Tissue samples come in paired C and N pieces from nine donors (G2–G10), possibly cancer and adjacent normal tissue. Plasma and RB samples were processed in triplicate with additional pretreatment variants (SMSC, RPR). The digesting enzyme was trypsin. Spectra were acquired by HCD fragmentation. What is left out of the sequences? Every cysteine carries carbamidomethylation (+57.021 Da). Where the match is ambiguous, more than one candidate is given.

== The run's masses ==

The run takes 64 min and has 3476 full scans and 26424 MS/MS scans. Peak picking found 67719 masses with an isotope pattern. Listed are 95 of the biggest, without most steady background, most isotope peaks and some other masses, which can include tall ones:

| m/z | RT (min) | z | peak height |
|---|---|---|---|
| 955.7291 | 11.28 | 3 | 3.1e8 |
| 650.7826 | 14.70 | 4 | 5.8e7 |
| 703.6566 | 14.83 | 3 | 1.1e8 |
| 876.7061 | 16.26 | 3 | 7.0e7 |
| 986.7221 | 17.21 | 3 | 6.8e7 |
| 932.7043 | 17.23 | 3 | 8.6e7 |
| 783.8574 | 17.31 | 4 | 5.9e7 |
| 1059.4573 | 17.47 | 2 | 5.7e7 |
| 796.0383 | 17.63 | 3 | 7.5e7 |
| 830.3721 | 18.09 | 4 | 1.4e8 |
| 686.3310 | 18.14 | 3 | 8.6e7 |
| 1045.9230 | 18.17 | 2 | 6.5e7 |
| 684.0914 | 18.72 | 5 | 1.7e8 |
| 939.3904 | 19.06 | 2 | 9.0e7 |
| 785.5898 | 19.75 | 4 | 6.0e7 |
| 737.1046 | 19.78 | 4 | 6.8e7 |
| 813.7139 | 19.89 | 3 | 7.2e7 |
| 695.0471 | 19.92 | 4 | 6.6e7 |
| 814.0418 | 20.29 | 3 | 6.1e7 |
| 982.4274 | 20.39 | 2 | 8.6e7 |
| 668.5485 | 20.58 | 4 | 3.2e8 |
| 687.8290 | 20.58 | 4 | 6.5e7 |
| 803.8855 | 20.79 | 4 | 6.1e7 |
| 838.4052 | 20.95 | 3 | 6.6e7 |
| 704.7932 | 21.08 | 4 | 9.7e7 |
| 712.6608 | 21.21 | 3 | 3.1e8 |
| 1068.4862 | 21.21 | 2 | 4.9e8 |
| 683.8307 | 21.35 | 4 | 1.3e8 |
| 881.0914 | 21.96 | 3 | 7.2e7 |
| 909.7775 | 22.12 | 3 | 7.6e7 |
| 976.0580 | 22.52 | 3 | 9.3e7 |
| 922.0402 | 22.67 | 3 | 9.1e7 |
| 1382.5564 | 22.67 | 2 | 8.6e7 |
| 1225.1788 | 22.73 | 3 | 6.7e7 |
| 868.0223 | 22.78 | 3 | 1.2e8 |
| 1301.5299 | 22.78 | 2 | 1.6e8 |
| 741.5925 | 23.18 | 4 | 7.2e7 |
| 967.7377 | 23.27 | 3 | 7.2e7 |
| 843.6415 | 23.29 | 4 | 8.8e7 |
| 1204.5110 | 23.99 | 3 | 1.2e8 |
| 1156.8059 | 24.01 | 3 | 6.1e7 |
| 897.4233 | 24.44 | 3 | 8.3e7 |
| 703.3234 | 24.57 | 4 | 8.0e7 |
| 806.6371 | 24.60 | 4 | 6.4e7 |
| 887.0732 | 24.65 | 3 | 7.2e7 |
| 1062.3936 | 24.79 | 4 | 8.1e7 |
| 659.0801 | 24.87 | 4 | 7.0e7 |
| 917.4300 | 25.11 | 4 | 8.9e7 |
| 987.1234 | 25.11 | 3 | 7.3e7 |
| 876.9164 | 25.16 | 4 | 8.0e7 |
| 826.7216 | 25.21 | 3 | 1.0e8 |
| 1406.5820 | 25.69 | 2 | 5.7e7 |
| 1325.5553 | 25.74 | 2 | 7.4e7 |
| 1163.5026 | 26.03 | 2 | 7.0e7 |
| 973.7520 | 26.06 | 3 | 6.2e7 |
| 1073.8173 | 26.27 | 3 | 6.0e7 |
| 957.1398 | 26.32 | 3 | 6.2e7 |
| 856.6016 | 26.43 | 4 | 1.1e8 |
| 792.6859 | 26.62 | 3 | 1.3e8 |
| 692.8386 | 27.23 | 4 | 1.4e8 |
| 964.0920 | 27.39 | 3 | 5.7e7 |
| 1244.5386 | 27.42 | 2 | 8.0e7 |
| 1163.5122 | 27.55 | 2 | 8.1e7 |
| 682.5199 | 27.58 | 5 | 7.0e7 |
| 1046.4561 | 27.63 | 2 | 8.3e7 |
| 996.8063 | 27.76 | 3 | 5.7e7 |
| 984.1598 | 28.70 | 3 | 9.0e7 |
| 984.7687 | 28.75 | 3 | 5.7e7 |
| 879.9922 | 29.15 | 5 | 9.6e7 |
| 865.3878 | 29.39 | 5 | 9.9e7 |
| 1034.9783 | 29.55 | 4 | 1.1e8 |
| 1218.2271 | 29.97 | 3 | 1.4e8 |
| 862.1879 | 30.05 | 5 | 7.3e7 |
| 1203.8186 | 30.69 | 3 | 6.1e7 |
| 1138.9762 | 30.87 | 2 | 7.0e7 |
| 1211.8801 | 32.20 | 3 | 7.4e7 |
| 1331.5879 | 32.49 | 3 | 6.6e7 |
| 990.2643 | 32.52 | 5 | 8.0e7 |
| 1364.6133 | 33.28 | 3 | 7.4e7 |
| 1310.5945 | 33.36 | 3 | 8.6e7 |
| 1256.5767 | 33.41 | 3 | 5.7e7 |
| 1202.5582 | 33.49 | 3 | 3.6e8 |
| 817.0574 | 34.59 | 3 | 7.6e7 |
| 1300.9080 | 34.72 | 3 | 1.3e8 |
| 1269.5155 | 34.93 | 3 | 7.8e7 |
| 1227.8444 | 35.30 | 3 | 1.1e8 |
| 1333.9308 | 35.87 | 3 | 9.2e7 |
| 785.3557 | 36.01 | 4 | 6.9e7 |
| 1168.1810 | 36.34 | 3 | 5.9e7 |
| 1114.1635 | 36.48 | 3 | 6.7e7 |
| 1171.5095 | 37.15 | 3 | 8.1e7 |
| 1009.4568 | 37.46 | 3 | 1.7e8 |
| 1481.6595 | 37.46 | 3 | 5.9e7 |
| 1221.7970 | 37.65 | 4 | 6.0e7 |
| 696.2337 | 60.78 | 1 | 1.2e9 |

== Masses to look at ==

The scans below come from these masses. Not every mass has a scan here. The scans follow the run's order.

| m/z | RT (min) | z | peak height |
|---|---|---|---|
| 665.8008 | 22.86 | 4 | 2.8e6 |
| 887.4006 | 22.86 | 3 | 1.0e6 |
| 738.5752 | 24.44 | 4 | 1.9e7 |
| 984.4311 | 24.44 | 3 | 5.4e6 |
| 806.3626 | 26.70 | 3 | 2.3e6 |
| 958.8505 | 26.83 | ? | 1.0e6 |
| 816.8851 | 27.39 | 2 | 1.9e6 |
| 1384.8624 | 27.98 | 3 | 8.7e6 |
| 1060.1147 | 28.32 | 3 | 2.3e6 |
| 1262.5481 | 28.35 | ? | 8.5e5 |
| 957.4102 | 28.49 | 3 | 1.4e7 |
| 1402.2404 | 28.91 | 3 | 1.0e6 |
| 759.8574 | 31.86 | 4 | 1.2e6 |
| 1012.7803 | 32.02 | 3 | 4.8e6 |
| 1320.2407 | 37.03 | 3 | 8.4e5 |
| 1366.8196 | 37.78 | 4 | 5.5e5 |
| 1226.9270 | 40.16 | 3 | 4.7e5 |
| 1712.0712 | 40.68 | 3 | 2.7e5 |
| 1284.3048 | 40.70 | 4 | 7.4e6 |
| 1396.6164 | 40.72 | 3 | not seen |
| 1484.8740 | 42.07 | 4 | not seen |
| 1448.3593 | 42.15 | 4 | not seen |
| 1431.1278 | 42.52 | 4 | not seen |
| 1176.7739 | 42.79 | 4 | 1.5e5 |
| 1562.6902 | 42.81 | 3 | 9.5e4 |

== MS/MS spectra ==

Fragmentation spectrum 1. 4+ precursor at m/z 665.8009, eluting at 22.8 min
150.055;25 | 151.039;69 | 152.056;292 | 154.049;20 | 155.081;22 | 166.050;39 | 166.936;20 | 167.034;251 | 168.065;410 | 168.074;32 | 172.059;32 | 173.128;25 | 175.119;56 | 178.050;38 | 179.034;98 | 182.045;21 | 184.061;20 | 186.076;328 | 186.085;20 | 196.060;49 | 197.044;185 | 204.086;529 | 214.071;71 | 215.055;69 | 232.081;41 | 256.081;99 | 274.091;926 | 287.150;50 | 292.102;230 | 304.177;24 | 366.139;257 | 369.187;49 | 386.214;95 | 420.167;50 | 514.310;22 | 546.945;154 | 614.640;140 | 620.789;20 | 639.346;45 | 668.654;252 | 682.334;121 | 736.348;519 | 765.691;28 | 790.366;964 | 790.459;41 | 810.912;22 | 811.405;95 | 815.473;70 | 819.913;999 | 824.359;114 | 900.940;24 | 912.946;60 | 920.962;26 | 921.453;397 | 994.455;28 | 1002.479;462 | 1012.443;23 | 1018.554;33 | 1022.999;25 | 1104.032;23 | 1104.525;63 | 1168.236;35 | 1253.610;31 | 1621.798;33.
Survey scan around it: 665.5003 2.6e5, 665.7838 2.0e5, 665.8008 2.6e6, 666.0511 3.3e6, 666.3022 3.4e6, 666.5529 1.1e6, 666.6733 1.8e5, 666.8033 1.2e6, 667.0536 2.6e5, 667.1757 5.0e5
Fragment annotation: 168.065 = HexNAc-2H2O oxonium; 175.119 = y1+; 186.076 = HexNAc-H2O oxonium; 204.086 = HexNAc oxonium; 274.091 = NeuAc-H2O oxonium; 287.150 = b2-NH3+; 292.102 = NeuAc oxonium; 304.177 = b2+; 366.139 = HexHexNAc oxonium; 369.187 = y3-NH3+; 386.214 = y3+; 514.310 = y4+; 546.945 = Y0+++; 614.640 = Y1+++; 815.473 = y7+; 819.913 = Y0++; 824.359 = b6+; 921.453 = Y1++; 1012.443 = b8+; 1253.610 = b10+
Top hit: FREFEDSTLKPNR with O-linked sugar of composition HexNAc2Hex2NeuAc1 (+1021.360 Da) (unlocalised) (strong, 90%)

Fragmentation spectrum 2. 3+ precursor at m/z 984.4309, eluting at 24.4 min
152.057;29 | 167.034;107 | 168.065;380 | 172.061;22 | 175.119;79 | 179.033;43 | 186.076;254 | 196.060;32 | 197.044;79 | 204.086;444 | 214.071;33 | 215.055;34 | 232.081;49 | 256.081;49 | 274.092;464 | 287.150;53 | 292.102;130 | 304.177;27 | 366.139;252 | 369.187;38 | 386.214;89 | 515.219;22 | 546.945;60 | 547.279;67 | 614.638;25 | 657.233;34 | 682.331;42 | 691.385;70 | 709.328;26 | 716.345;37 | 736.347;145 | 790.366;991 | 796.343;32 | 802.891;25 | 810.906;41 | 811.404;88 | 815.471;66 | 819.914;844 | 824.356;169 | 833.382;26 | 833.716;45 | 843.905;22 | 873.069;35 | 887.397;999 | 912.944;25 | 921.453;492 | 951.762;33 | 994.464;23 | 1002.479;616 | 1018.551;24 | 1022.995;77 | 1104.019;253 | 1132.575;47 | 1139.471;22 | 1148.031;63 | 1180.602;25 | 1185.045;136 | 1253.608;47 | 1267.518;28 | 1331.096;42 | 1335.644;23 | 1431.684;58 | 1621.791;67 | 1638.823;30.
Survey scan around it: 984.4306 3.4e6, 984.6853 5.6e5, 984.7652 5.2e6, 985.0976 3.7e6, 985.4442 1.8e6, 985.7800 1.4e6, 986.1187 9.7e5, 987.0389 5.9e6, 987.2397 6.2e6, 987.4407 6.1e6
Fragment annotation: 168.065 = HexNAc-2H2O oxonium; 175.119 = y1+; 186.076 = HexNAc-H2O oxonium; 204.086 = HexNAc oxonium; 274.092 = NeuAc-H2O oxonium; 287.150 = b2-NH3+; 292.102 = NeuAc oxonium; 304.177 = b2+; 366.139 = HexHexNAc oxonium; 369.187 = y3-NH3+; 386.214 = y3+; 546.945 = Y0+++; 547.279 = Y0+++ 13C; 614.638 = Y1+++; 657.233 = HexHexNAcNeuAc oxonium; 709.328 = b5+; 815.471 = y7+; 819.914 = Y0++; 824.356 = b6+; 921.453 = Y1++; 1253.608 = b10+; 1335.644 = y11+; 1638.823 = Y0+
Top hit: FREFEDSTLKPNR, carrying O-linked sugar of composition HexNAc2Hex2NeuAc2 (+1312.455 Da) at an undetermined site (strong, 90%)

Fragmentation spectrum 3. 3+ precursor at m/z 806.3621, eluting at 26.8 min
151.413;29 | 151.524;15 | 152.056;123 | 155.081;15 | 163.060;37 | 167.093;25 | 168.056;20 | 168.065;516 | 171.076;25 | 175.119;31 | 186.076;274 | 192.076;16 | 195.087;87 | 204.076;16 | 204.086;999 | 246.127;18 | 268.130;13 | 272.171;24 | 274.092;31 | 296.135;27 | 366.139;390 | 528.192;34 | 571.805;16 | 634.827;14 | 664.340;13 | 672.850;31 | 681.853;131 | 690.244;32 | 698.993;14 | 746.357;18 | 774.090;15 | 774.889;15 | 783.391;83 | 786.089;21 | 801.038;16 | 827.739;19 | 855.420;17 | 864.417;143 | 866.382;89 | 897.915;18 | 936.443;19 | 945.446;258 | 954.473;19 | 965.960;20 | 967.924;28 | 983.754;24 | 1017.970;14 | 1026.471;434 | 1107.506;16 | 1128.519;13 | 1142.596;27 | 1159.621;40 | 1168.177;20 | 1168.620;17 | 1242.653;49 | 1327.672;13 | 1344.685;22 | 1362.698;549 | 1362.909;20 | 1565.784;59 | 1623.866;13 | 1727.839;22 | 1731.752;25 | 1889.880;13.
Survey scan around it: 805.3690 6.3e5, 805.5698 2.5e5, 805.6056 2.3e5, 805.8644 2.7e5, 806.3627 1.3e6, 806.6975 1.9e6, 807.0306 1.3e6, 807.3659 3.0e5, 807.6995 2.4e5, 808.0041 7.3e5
Fragment annotation: 167.093 = a2+; 168.065 = HexNAc-2H2O oxonium; 175.119 = y1+; 186.076 = HexNAc-H2O oxonium; 195.087 = b2+; 204.086 = HexNAc oxonium; 296.135 = b3+; 366.139 = HexHexNAc oxonium; 528.192 = Hex2HexNAc oxonium; 681.853 = Y1++; 783.391 = Y2++; 864.417 = Y3++; 945.446 = Y4++; 1026.471 = Y5++; 1159.621 = Y0+; 1362.698 = Y1+; 1565.784 = Y2+; 1727.839 = Y3+; 1889.880 = Y4+
Top hit: GHTLTLNFTR, glycosylated (about 1257 Da of glycan, composition uncertain) (strong, 90%)

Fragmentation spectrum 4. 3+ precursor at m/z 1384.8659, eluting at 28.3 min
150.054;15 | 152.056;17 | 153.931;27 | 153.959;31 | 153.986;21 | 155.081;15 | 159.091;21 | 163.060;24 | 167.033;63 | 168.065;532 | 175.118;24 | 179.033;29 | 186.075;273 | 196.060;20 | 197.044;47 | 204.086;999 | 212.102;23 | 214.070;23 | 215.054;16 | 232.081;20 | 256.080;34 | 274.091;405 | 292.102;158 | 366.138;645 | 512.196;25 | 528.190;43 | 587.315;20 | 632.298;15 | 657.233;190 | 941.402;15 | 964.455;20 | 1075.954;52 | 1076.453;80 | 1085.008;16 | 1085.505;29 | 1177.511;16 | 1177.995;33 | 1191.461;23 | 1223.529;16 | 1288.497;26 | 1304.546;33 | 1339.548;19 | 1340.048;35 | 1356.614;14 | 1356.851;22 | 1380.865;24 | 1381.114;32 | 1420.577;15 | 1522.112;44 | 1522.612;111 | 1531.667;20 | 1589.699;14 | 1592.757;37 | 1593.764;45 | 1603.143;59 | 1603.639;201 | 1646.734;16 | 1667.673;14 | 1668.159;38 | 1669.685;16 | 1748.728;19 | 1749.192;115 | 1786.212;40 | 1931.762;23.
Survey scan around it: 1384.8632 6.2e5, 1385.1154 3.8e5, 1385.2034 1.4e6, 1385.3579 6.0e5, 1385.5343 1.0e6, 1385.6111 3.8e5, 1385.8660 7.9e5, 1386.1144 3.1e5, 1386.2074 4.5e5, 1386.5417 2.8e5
Fragment annotation: no ion series assigned
Top hit: unassigned

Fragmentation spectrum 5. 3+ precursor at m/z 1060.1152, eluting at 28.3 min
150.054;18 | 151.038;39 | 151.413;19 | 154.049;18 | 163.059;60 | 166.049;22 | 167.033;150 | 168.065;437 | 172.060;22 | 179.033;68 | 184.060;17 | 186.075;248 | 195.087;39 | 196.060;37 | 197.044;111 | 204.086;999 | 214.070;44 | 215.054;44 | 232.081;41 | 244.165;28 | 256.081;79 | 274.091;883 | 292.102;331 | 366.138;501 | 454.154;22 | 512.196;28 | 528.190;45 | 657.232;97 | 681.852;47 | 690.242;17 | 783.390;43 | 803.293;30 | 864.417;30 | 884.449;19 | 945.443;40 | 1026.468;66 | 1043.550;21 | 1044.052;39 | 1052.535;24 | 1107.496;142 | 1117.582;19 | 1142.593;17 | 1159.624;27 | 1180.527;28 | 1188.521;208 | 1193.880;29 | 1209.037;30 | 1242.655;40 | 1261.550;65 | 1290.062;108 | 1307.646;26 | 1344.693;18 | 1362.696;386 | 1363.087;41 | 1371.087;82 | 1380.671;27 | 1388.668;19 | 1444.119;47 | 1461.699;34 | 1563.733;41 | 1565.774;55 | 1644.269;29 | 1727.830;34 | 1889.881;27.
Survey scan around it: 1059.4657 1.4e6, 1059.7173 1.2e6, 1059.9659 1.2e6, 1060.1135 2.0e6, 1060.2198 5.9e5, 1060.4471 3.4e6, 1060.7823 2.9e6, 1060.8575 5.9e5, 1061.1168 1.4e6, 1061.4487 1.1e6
Fragment annotation: 168.065 = HexNAc-2H2O oxonium; 186.075 = HexNAc-H2O oxonium; 195.087 = b2+; 204.086 = HexNAc oxonium; 274.091 = NeuAc-H2O oxonium; 292.102 = NeuAc oxonium; 366.138 = HexHexNAc oxonium; 512.196 = HexHexNAcFuc oxonium; 528.190 = Hex2HexNAc oxonium; 657.232 = HexHexNAcNeuAc oxonium; 681.852 = Y1++; 783.390 = Y2++; 864.417 = Y3++; 884.449 = b8+; 945.443 = Y4++; 1026.468 = Y5++; 1159.624 = Y0+; 1362.696 = Y1+; 1565.774 = Y2+; 1727.830 = Y3+; 1889.881 = Y4+
Top hit: GHTLTLN[Glycan:HexNAc3Hex6Fuc1NeuAc1]FTR (strong, 90%)

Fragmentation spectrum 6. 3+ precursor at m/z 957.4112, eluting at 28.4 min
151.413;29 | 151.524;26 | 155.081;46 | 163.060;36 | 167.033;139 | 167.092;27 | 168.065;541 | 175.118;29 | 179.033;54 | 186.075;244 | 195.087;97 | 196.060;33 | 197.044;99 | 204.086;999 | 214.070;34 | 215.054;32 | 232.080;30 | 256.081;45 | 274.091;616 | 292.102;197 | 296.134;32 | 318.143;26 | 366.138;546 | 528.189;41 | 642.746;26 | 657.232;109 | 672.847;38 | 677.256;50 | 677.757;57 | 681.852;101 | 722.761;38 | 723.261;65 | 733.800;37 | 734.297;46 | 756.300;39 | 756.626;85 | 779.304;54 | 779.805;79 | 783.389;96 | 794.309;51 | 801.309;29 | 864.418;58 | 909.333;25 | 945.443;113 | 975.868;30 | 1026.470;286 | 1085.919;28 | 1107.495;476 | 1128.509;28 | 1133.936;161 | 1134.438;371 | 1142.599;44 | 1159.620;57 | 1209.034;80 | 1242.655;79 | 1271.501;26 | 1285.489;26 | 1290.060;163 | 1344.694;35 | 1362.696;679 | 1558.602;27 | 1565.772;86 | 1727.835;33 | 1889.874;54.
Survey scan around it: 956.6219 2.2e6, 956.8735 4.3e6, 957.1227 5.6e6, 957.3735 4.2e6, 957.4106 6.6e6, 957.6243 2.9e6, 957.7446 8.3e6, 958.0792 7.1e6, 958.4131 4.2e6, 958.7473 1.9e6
Fragment annotation: 167.092 = a2+; 168.065 = HexNAc-2H2O oxonium; 175.118 = y1+; 186.075 = HexNAc-H2O oxonium; 195.087 = b2+; 204.086 = HexNAc oxonium; 274.091 = NeuAc-H2O oxonium; 292.102 = NeuAc oxonium; 296.134 = b3+; 366.138 = HexHexNAc oxonium; 528.189 = Hex2HexNAc oxonium; 657.232 = HexHexNAcNeuAc oxonium; 681.852 = Y1++; 783.389 = Y2++; 864.418 = Y3++; 945.443 = Y4++; 1026.470 = Y5++; 1159.620 = Y0+; 1362.696 = Y1+; 1565.772 = Y2+; 1727.835 = Y3+; 1889.874 = Y4+
Top hit: GHTLTLN[Glycan:HexNAc3Hex5NeuAc1]FTR (strong, 90%)

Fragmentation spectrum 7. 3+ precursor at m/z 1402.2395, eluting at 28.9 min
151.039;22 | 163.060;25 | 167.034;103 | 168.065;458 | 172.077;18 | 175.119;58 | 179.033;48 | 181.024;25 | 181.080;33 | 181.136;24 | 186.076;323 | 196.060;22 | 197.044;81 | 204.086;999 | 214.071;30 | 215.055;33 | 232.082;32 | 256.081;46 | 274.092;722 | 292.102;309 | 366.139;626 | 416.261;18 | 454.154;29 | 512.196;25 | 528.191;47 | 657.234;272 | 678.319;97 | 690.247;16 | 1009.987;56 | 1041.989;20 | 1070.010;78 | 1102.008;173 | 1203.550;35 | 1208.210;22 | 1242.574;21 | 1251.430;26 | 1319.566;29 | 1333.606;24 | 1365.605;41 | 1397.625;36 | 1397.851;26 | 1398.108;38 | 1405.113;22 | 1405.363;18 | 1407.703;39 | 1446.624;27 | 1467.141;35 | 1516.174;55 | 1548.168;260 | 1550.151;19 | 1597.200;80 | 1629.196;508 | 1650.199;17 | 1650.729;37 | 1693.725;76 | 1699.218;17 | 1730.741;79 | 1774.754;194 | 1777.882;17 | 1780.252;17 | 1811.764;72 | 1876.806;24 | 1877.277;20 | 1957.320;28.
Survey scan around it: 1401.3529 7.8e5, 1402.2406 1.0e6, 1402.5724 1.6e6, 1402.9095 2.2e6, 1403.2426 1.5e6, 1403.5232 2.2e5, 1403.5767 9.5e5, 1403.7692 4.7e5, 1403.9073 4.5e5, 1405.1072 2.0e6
Fragment annotation: no ion series assigned
Top hit: unassigned

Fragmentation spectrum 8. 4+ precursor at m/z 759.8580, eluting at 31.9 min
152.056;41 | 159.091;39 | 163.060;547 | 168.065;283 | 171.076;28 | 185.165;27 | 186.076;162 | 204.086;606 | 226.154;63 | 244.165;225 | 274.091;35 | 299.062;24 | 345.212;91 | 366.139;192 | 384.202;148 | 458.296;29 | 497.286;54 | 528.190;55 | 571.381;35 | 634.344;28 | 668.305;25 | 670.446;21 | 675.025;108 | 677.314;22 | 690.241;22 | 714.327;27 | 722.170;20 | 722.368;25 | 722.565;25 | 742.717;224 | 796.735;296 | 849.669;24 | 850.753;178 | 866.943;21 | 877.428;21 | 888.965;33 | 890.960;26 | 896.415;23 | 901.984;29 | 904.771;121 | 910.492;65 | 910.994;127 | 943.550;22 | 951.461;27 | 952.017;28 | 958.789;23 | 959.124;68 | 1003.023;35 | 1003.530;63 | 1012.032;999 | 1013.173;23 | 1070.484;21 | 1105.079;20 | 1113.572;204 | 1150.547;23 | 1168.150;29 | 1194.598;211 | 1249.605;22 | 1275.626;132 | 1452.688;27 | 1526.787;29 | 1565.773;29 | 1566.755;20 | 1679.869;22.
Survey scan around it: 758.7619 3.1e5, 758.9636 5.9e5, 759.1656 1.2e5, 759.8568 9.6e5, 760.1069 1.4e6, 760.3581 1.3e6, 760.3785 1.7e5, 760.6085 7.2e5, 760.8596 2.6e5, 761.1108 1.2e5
Fragment annotation: 159.091 = Imm-W; 168.065 = HexNAc-2H2O oxonium; 186.076 = HexNAc-H2O oxonium; 204.086 = HexNAc oxonium; 226.154 = y2-H2O+; 244.165 = y2+; 345.212 = y3+; 366.139 = HexHexNAc oxonium; 384.202 = b3+; 458.296 = y4+; 497.286 = b4+; 528.190 = Hex2HexNAc oxonium; 571.381 = y5+; 634.344 = b5+; 670.446 = y6+; 675.025 = Y1+++; 742.717 = Y2+++; 796.735 = Y3+++; 850.753 = Y4+++; 877.428 = b7+; 904.771 = Y5+++; 910.492 = Y0++; 910.994 = Y0++ 13C; 943.550 = y8+; 1012.032 = Y1++; 1113.572 = Y2++; 1150.547 = b9+; 1194.598 = Y3++; 1249.605 = b10+; 1275.626 = Y4++
Top hit: VFHIHN[Glycan:HexNAc2Hex5]ESWVLLTPK (strong, 90%)

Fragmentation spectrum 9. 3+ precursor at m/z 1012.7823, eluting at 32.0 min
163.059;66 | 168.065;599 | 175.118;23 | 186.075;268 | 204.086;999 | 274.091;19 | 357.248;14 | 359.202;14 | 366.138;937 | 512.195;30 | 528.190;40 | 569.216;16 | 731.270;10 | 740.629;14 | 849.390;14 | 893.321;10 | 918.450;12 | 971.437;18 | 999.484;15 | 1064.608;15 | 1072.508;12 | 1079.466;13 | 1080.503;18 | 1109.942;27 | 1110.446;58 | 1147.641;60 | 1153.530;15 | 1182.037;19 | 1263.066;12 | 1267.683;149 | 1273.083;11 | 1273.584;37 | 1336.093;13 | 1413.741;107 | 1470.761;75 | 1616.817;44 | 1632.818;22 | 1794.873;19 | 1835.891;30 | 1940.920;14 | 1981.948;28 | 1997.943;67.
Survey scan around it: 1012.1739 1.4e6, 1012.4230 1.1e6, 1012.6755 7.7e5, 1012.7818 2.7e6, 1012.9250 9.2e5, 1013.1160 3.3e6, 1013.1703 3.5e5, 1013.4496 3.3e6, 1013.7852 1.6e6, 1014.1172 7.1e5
Fragment annotation: no ion series assigned
Top hit: no peptide assigned

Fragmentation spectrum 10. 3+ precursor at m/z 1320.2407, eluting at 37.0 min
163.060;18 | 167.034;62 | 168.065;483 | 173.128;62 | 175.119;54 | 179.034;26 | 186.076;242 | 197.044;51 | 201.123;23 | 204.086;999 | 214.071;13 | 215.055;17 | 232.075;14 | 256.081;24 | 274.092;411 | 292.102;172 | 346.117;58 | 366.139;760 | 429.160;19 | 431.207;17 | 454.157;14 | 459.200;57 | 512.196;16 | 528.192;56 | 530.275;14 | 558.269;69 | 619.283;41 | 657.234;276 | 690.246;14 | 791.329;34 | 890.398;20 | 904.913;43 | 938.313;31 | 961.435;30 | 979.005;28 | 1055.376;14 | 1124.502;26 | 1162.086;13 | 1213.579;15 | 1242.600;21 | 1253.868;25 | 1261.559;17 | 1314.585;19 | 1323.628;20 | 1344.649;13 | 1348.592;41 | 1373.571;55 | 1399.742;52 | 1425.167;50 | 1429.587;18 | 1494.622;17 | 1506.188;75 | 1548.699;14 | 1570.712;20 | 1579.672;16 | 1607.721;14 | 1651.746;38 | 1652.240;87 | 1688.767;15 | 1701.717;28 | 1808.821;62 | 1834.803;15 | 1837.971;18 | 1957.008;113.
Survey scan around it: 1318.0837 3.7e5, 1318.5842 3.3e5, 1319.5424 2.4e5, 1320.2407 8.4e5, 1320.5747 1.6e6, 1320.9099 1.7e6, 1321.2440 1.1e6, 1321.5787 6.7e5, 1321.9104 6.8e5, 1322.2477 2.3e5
Fragment annotation: 173.128 = a2+; 175.119 = y1+; 201.123 = b2+; 619.283 = y4+; 791.329 = y6+; 890.398 = y7+; 904.913 = y15++; 961.435 = y8+; 1124.502 = y9+; 1213.579 = b12+; 1261.559 = y10+; 1348.592 = y11+; 1373.571 = y23++; 1494.622 = y25++; 1548.699 = y13+; 1579.672 = y27++; 1808.821 = y15+
Top hit: TVGNSVNEGLNQPTDDSCFDPYTVSHYAVGDEWER (strong, 90%)

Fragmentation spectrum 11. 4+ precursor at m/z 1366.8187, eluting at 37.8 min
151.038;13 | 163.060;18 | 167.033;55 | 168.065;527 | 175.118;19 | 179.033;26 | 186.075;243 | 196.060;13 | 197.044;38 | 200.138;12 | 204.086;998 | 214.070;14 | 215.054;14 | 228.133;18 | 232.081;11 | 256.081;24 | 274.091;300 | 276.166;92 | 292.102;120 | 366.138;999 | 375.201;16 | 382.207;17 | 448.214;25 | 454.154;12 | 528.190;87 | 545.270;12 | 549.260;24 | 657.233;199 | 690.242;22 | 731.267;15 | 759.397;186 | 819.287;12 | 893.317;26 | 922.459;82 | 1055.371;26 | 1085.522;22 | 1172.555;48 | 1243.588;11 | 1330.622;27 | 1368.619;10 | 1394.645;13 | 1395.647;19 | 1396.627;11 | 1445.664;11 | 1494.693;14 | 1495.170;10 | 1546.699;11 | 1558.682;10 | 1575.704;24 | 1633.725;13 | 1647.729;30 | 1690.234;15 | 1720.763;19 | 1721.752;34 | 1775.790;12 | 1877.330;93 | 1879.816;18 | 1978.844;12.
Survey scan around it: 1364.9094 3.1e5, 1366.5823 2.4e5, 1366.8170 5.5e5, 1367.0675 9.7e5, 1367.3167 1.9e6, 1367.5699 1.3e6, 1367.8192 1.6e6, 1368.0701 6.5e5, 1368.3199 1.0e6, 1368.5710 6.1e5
Fragment annotation: 168.065 = HexNAc-2H2O oxonium; 175.118 = y1+; 186.075 = HexNAc-H2O oxonium; 200.138 = a2+; 204.086 = HexNAc oxonium; 228.133 = b2+; 274.091 = NeuAc-H2O oxonium; 276.166 = y2+; 292.102 = NeuAc oxonium; 366.138 = HexHexNAc oxonium; 375.201 = b3+; 382.207 = internal PGLN; 448.214 = y4+; 528.190 = Hex2HexNAc oxonium; 545.270 = internal PGLNY; 549.260 = y5+; 657.233 = HexHexNAcNeuAc oxonium; 759.397 = y7+; 922.459 = y8+; 1085.522 = y9+; 1172.555 = y10+; 1243.588 = y11+; 1330.622 = y12+; 1546.699 = y14+; 1558.682 = b14+; 1633.725 = y15+; 1720.763 = y16+; 1721.752 = y16+ 13C; 1775.790 = Y0++; 1877.330 = Y1++; 1978.844 = Y2++
Top hit: QVFPGLNYCTSGAYSNASSTDSASYYPLTGDTR with an N-glycan of composition HexNAc4Hex5NeuAc1 (+1913.677 Da) (unlocalised) (strong, 90%)

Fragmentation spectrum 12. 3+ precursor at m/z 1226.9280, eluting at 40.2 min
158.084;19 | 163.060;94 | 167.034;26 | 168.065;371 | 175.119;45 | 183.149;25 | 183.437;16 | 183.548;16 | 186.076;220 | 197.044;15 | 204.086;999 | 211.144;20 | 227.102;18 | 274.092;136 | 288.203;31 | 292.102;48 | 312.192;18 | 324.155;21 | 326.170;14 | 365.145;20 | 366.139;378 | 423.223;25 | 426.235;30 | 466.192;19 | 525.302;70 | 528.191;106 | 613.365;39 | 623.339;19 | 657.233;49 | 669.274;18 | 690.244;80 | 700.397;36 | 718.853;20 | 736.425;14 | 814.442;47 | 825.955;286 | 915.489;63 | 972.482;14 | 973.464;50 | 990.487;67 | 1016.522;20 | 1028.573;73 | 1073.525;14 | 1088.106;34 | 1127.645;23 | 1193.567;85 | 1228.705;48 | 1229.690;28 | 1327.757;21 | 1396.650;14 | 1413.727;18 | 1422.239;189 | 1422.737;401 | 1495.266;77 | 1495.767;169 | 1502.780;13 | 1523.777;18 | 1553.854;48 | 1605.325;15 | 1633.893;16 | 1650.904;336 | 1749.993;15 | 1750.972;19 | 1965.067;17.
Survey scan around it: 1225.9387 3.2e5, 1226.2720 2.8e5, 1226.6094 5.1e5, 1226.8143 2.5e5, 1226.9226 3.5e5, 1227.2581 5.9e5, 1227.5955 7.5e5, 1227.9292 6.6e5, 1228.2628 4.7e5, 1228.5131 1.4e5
Fragment annotation: 168.065 = HexNAc-2H2O oxonium; 175.119 = y1+; 183.149 = internal PI-CO; 186.076 = HexNAc-H2O oxonium; 204.086 = HexNAc oxonium; 211.144 = internal PI; 227.102 = internal PE; 288.203 = y2+; 312.192 = internal TPI; 324.155 = internal PPE; 326.170 = internal PEV; 365.145 = b3+; 366.139 = HexHexNAc oxonium; 423.223 = internal VPPE; 426.235 = internal PITN; 466.192 = b4+; 525.302 = internal PITNV; 528.191 = Hex2HexNAc oxonium; 613.365 = y5+; 623.339 = internal PPEVTV; 700.397 = y6+; 814.442 = y7+; 825.955 = y15++; 915.489 = y8+; 972.482 = b9-H2O+; 973.464 = b9-NH3+; 990.487 = b9+; 1028.573 = y9+; 1088.106 = y20++; 1127.645 = y10+; 1327.757 = y12+; 1422.239 = Y1++; 1422.737 = Y1++ 13C; 1495.266 = Y1+Fuc++; 1495.767 = Y1+Fuc++ 13C; 1523.777 = Y2++; 1553.854 = y14+; 1633.893 = y15-NH3+; 1650.904 = y15+; 1965.067 = y18+
Top hit: SNYTPITNVPPEVTVLTNSPVELR plus an N-glycan near 1038 Da; its composition is open (strong, 90%)

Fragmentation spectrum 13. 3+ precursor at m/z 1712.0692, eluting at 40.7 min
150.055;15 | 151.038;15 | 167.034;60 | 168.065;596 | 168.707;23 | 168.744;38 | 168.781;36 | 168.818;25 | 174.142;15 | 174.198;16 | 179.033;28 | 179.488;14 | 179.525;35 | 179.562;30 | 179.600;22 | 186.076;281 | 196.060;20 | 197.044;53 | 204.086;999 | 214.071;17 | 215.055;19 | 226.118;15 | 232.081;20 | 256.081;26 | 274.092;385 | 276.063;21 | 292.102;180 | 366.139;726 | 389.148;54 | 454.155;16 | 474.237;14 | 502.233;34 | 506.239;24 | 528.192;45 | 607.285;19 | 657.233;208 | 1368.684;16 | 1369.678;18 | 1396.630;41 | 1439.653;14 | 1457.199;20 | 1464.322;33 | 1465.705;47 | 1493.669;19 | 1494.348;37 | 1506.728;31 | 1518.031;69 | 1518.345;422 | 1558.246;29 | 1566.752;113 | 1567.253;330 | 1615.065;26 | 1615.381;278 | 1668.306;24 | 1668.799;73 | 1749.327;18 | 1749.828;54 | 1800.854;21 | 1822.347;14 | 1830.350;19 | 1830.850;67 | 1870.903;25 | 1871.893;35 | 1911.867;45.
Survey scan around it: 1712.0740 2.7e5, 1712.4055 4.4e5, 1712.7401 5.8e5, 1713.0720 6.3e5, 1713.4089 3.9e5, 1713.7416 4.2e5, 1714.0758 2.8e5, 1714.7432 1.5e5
Fragment annotation: 168.065 = HexNAc-2H2O oxonium; 186.076 = HexNAc-H2O oxonium; 204.086 = HexNAc oxonium; 226.118 = internal PQ; 274.092 = NeuAc-H2O oxonium; 276.063 = internal CD; 292.102 = NeuAc oxonium; 366.139 = HexHexNAc oxonium; 389.148 = b3+; 474.237 = a4+; 502.233 = b4+; 506.239 = y4+; 528.192 = Hex2HexNAc oxonium; 607.285 = y5+; 657.233 = HexHexNAcNeuAc oxonium; 1368.684 = b12+; 1369.678 = b12+ 13C; 1566.752 = Y1++; 1567.253 = Y1++ 13C; 1668.306 = Y2++; 1668.799 = Y2++ 13C; 1749.327 = Y3++; 1749.828 = Y3++ 13C; 1830.350 = Y4++; 1830.850 = Y4++ 13C; 1870.903 = b16+; 1871.893 = b16+ 13C
Top hit: ICDLLVANNHFAHFFAPQNLTNMNK with an N-glycan of about 2205 Da, composition not settled (strong, 90%)

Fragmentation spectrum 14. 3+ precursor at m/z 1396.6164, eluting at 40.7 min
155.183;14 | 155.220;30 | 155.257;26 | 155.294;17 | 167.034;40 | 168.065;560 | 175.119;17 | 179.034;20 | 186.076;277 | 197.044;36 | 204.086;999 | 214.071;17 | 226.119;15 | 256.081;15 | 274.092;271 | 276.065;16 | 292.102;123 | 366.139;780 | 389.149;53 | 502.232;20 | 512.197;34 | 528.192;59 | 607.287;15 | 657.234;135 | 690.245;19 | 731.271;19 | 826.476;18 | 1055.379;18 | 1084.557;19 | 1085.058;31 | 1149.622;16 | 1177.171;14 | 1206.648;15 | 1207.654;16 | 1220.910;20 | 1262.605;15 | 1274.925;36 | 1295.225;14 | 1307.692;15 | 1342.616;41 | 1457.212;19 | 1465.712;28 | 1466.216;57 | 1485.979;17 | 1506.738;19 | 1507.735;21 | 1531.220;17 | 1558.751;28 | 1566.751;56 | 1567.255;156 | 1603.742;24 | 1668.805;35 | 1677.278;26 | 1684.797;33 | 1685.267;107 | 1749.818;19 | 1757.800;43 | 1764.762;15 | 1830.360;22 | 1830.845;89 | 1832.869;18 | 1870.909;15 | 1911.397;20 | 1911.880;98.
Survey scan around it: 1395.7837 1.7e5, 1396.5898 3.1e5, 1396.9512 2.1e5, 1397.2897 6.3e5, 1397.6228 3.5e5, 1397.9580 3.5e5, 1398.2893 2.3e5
Fragment annotation: no ion series assigned
Top hit: unidentified

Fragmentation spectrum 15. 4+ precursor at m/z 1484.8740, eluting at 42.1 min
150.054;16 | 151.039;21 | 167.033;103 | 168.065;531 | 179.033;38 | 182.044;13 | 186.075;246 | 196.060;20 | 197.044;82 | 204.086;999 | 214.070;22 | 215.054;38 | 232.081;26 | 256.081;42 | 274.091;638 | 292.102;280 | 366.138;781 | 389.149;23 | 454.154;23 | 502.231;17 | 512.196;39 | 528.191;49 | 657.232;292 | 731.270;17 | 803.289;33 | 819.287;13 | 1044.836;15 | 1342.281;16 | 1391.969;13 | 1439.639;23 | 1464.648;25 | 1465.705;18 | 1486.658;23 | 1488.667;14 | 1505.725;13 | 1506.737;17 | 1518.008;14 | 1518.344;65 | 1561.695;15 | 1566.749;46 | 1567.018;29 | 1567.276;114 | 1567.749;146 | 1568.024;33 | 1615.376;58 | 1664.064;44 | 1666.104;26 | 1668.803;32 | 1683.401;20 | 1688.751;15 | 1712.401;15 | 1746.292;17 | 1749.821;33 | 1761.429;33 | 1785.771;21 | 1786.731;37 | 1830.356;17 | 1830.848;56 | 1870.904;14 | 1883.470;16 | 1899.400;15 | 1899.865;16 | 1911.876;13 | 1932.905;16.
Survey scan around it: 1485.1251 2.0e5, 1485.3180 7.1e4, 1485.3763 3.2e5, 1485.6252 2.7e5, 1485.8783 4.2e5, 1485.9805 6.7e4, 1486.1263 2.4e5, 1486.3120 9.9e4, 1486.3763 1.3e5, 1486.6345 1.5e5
Fragment annotation: no ion series assigned
Top hit: none found

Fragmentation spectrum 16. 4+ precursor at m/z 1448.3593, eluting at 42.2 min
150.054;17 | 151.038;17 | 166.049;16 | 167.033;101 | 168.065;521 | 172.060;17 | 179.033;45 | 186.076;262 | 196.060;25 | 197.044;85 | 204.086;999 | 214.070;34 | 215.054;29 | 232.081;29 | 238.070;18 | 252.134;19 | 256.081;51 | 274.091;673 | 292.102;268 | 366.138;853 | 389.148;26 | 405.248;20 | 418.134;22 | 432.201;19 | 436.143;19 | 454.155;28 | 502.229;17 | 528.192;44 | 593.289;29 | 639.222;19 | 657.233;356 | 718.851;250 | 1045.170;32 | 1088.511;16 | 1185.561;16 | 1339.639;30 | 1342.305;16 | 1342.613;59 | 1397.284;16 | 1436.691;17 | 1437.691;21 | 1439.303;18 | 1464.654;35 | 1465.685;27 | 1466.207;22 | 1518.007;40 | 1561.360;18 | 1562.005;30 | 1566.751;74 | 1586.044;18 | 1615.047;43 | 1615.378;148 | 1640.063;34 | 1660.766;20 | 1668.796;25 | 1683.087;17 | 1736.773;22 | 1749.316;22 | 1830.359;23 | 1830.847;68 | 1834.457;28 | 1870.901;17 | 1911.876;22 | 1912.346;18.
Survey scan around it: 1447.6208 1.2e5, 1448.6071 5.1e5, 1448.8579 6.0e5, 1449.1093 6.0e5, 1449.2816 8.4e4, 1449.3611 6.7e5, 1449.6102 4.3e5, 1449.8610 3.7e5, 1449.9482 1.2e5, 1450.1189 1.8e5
Fragment annotation: no ion series assigned
Top hit: no confident match

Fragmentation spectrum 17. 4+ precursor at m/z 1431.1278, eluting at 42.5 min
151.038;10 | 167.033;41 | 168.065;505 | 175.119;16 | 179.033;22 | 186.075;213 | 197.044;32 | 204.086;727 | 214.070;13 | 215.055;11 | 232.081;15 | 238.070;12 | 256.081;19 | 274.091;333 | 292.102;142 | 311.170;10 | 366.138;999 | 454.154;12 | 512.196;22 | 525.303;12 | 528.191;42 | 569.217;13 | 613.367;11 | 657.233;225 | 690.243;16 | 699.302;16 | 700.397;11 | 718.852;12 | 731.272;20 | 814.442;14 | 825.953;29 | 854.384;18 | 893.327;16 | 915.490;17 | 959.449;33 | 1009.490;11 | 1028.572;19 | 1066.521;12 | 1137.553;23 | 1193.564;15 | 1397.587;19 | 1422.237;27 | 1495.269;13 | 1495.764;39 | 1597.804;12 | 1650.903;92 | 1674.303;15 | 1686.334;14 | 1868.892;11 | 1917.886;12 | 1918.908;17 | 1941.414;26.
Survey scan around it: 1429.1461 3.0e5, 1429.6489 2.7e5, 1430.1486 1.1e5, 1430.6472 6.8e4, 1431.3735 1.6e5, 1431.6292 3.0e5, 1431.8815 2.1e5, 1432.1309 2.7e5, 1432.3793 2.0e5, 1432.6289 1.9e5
Fragment annotation: 168.065 = HexNAc-2H2O oxonium; 175.119 = y1+; 186.075 = HexNAc-H2O oxonium; 204.086 = HexNAc oxonium; 274.091 = NeuAc-H2O oxonium; 292.102 = NeuAc oxonium; 311.170 = internal NVP; 366.138 = HexHexNAc oxonium; 512.196 = HexHexNAcFuc oxonium; 525.303 = internal PITNV; 528.191 = Hex2HexNAc oxonium; 613.367 = y5+; 657.233 = HexHexNAcNeuAc oxonium; 700.397 = y6+; 814.442 = y7+; 825.953 = y15++; 915.490 = y8+; 1028.572 = y9+; 1422.237 = Y1++; 1495.269 = Y1+Fuc++; 1495.764 = Y1+Fuc++ 13C; 1650.903 = y15+
Top hit: SN[Glycan:HexNAc6Hex7Fuc1NeuAc2]YTPITNVPPEVTVLTNSPVELR (strong, 90%)

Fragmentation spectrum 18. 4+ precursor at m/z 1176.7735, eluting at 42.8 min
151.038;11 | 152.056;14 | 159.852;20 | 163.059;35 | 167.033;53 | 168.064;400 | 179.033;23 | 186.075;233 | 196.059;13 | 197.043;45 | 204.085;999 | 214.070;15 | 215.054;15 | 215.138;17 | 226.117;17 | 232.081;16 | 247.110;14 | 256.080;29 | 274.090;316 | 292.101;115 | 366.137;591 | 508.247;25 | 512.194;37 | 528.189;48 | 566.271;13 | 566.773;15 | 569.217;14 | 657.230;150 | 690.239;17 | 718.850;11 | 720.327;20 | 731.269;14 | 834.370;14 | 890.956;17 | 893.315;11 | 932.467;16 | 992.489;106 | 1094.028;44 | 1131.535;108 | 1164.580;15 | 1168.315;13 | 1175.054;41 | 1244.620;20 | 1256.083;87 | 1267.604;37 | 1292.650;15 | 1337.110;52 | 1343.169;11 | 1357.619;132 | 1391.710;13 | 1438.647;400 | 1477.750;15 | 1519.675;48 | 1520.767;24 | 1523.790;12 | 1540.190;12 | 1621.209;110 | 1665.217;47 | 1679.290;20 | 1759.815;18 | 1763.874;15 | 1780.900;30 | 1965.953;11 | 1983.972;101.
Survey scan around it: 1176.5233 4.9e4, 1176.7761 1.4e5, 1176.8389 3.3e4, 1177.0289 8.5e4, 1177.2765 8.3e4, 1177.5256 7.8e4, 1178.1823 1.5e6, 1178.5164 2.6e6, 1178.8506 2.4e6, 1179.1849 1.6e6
Fragment annotation: no ion series assigned
Top hit: not identified

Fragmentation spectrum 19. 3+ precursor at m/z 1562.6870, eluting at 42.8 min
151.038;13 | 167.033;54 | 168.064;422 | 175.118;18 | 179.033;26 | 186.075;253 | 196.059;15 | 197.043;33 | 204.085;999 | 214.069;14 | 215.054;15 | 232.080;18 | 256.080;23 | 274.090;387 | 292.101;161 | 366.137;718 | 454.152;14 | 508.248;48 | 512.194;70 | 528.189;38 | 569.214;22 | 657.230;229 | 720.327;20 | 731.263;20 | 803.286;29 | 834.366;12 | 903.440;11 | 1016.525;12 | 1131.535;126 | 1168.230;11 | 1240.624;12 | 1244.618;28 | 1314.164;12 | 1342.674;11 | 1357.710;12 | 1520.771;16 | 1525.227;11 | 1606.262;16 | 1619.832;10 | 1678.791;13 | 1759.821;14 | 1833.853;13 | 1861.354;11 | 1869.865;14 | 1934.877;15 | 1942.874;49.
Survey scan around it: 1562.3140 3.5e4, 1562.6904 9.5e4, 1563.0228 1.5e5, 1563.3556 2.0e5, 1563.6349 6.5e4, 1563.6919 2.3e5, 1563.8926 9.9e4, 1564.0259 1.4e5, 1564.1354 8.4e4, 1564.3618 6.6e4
Fragment annotation: no ion series assigned
Top hit: none found

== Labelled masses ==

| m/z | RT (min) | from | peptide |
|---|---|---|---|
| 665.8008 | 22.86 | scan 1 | FREFEDSTLKPNR + O-linked sugar of composition HexNAc2Hex2NeuAc1 (+1021.360 Da) (site open) |
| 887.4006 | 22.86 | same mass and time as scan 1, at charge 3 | FREFEDSTLKPNR with O-linked sugar of composition HexNAc2Hex2NeuAc1 (+1021.360 Da); the site is not settled |
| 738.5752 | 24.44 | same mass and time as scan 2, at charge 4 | FREFEDSTLKPNR, carrying O-linked sugar of composition HexNAc2Hex2NeuAc2 (+1312.455 Da) at an undetermined site |
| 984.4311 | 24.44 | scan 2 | FREFEDSTLKPNR and O-linked sugar of composition HexNAc2Hex2NeuAc2 (+1312.455 Da), position not fixed by the fragments |
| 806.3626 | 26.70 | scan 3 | GHTLTLNFTR with an N-glycan of about 1257 Da, composition not settled |
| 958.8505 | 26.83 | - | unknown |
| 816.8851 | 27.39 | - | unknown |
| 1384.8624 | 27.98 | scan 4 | unknown |
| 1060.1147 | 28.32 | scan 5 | GHTLTLN[Glycan:HexNAc3Hex6Fuc1NeuAc1]FTR |
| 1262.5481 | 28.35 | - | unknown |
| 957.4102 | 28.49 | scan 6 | GHTLTLN[Glycan:HexNAc3Hex5NeuAc1]FTR |
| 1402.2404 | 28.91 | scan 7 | unknown |
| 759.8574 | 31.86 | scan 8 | VFHIHN[Glycan:HexNAc2Hex5]ESWVLLTPK |
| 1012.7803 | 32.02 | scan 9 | unknown |
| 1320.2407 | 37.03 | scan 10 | TVGNSVNEGLNQPTDDSCFDPYTVSHYAVGDEWER |
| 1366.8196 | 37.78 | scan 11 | QVFPGLNYCTSGAYSNASSTDSASYYPLTGDTR and an N-glycan of composition HexNAc4Hex5NeuAc1 (+1913.677 Da), position not fixed by the fragments |
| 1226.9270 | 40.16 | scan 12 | SNYTPITNVPPEVTVLTNSPVELR carrying about 1038 Da of N-glycan of unsettled composition |
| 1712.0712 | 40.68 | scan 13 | ICDLLVANNHFAHFFAPQNLTNMNK plus an N-glycan near 2205 Da; its composition is open |
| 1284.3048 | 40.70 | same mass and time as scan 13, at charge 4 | ICDLLVANNHFAHFFAPQNLTNMNK plus an N-glycan near 2205 Da; its composition is open |
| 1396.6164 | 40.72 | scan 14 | unknown |
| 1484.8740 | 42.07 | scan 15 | unknown |
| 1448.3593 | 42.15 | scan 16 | unknown |
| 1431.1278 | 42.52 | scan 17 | SN[Glycan:HexNAc6Hex7Fuc1NeuAc2]YTPITNVPPEVTVLTNSPVELR |
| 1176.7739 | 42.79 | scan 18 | unknown |
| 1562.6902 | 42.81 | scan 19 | unknown |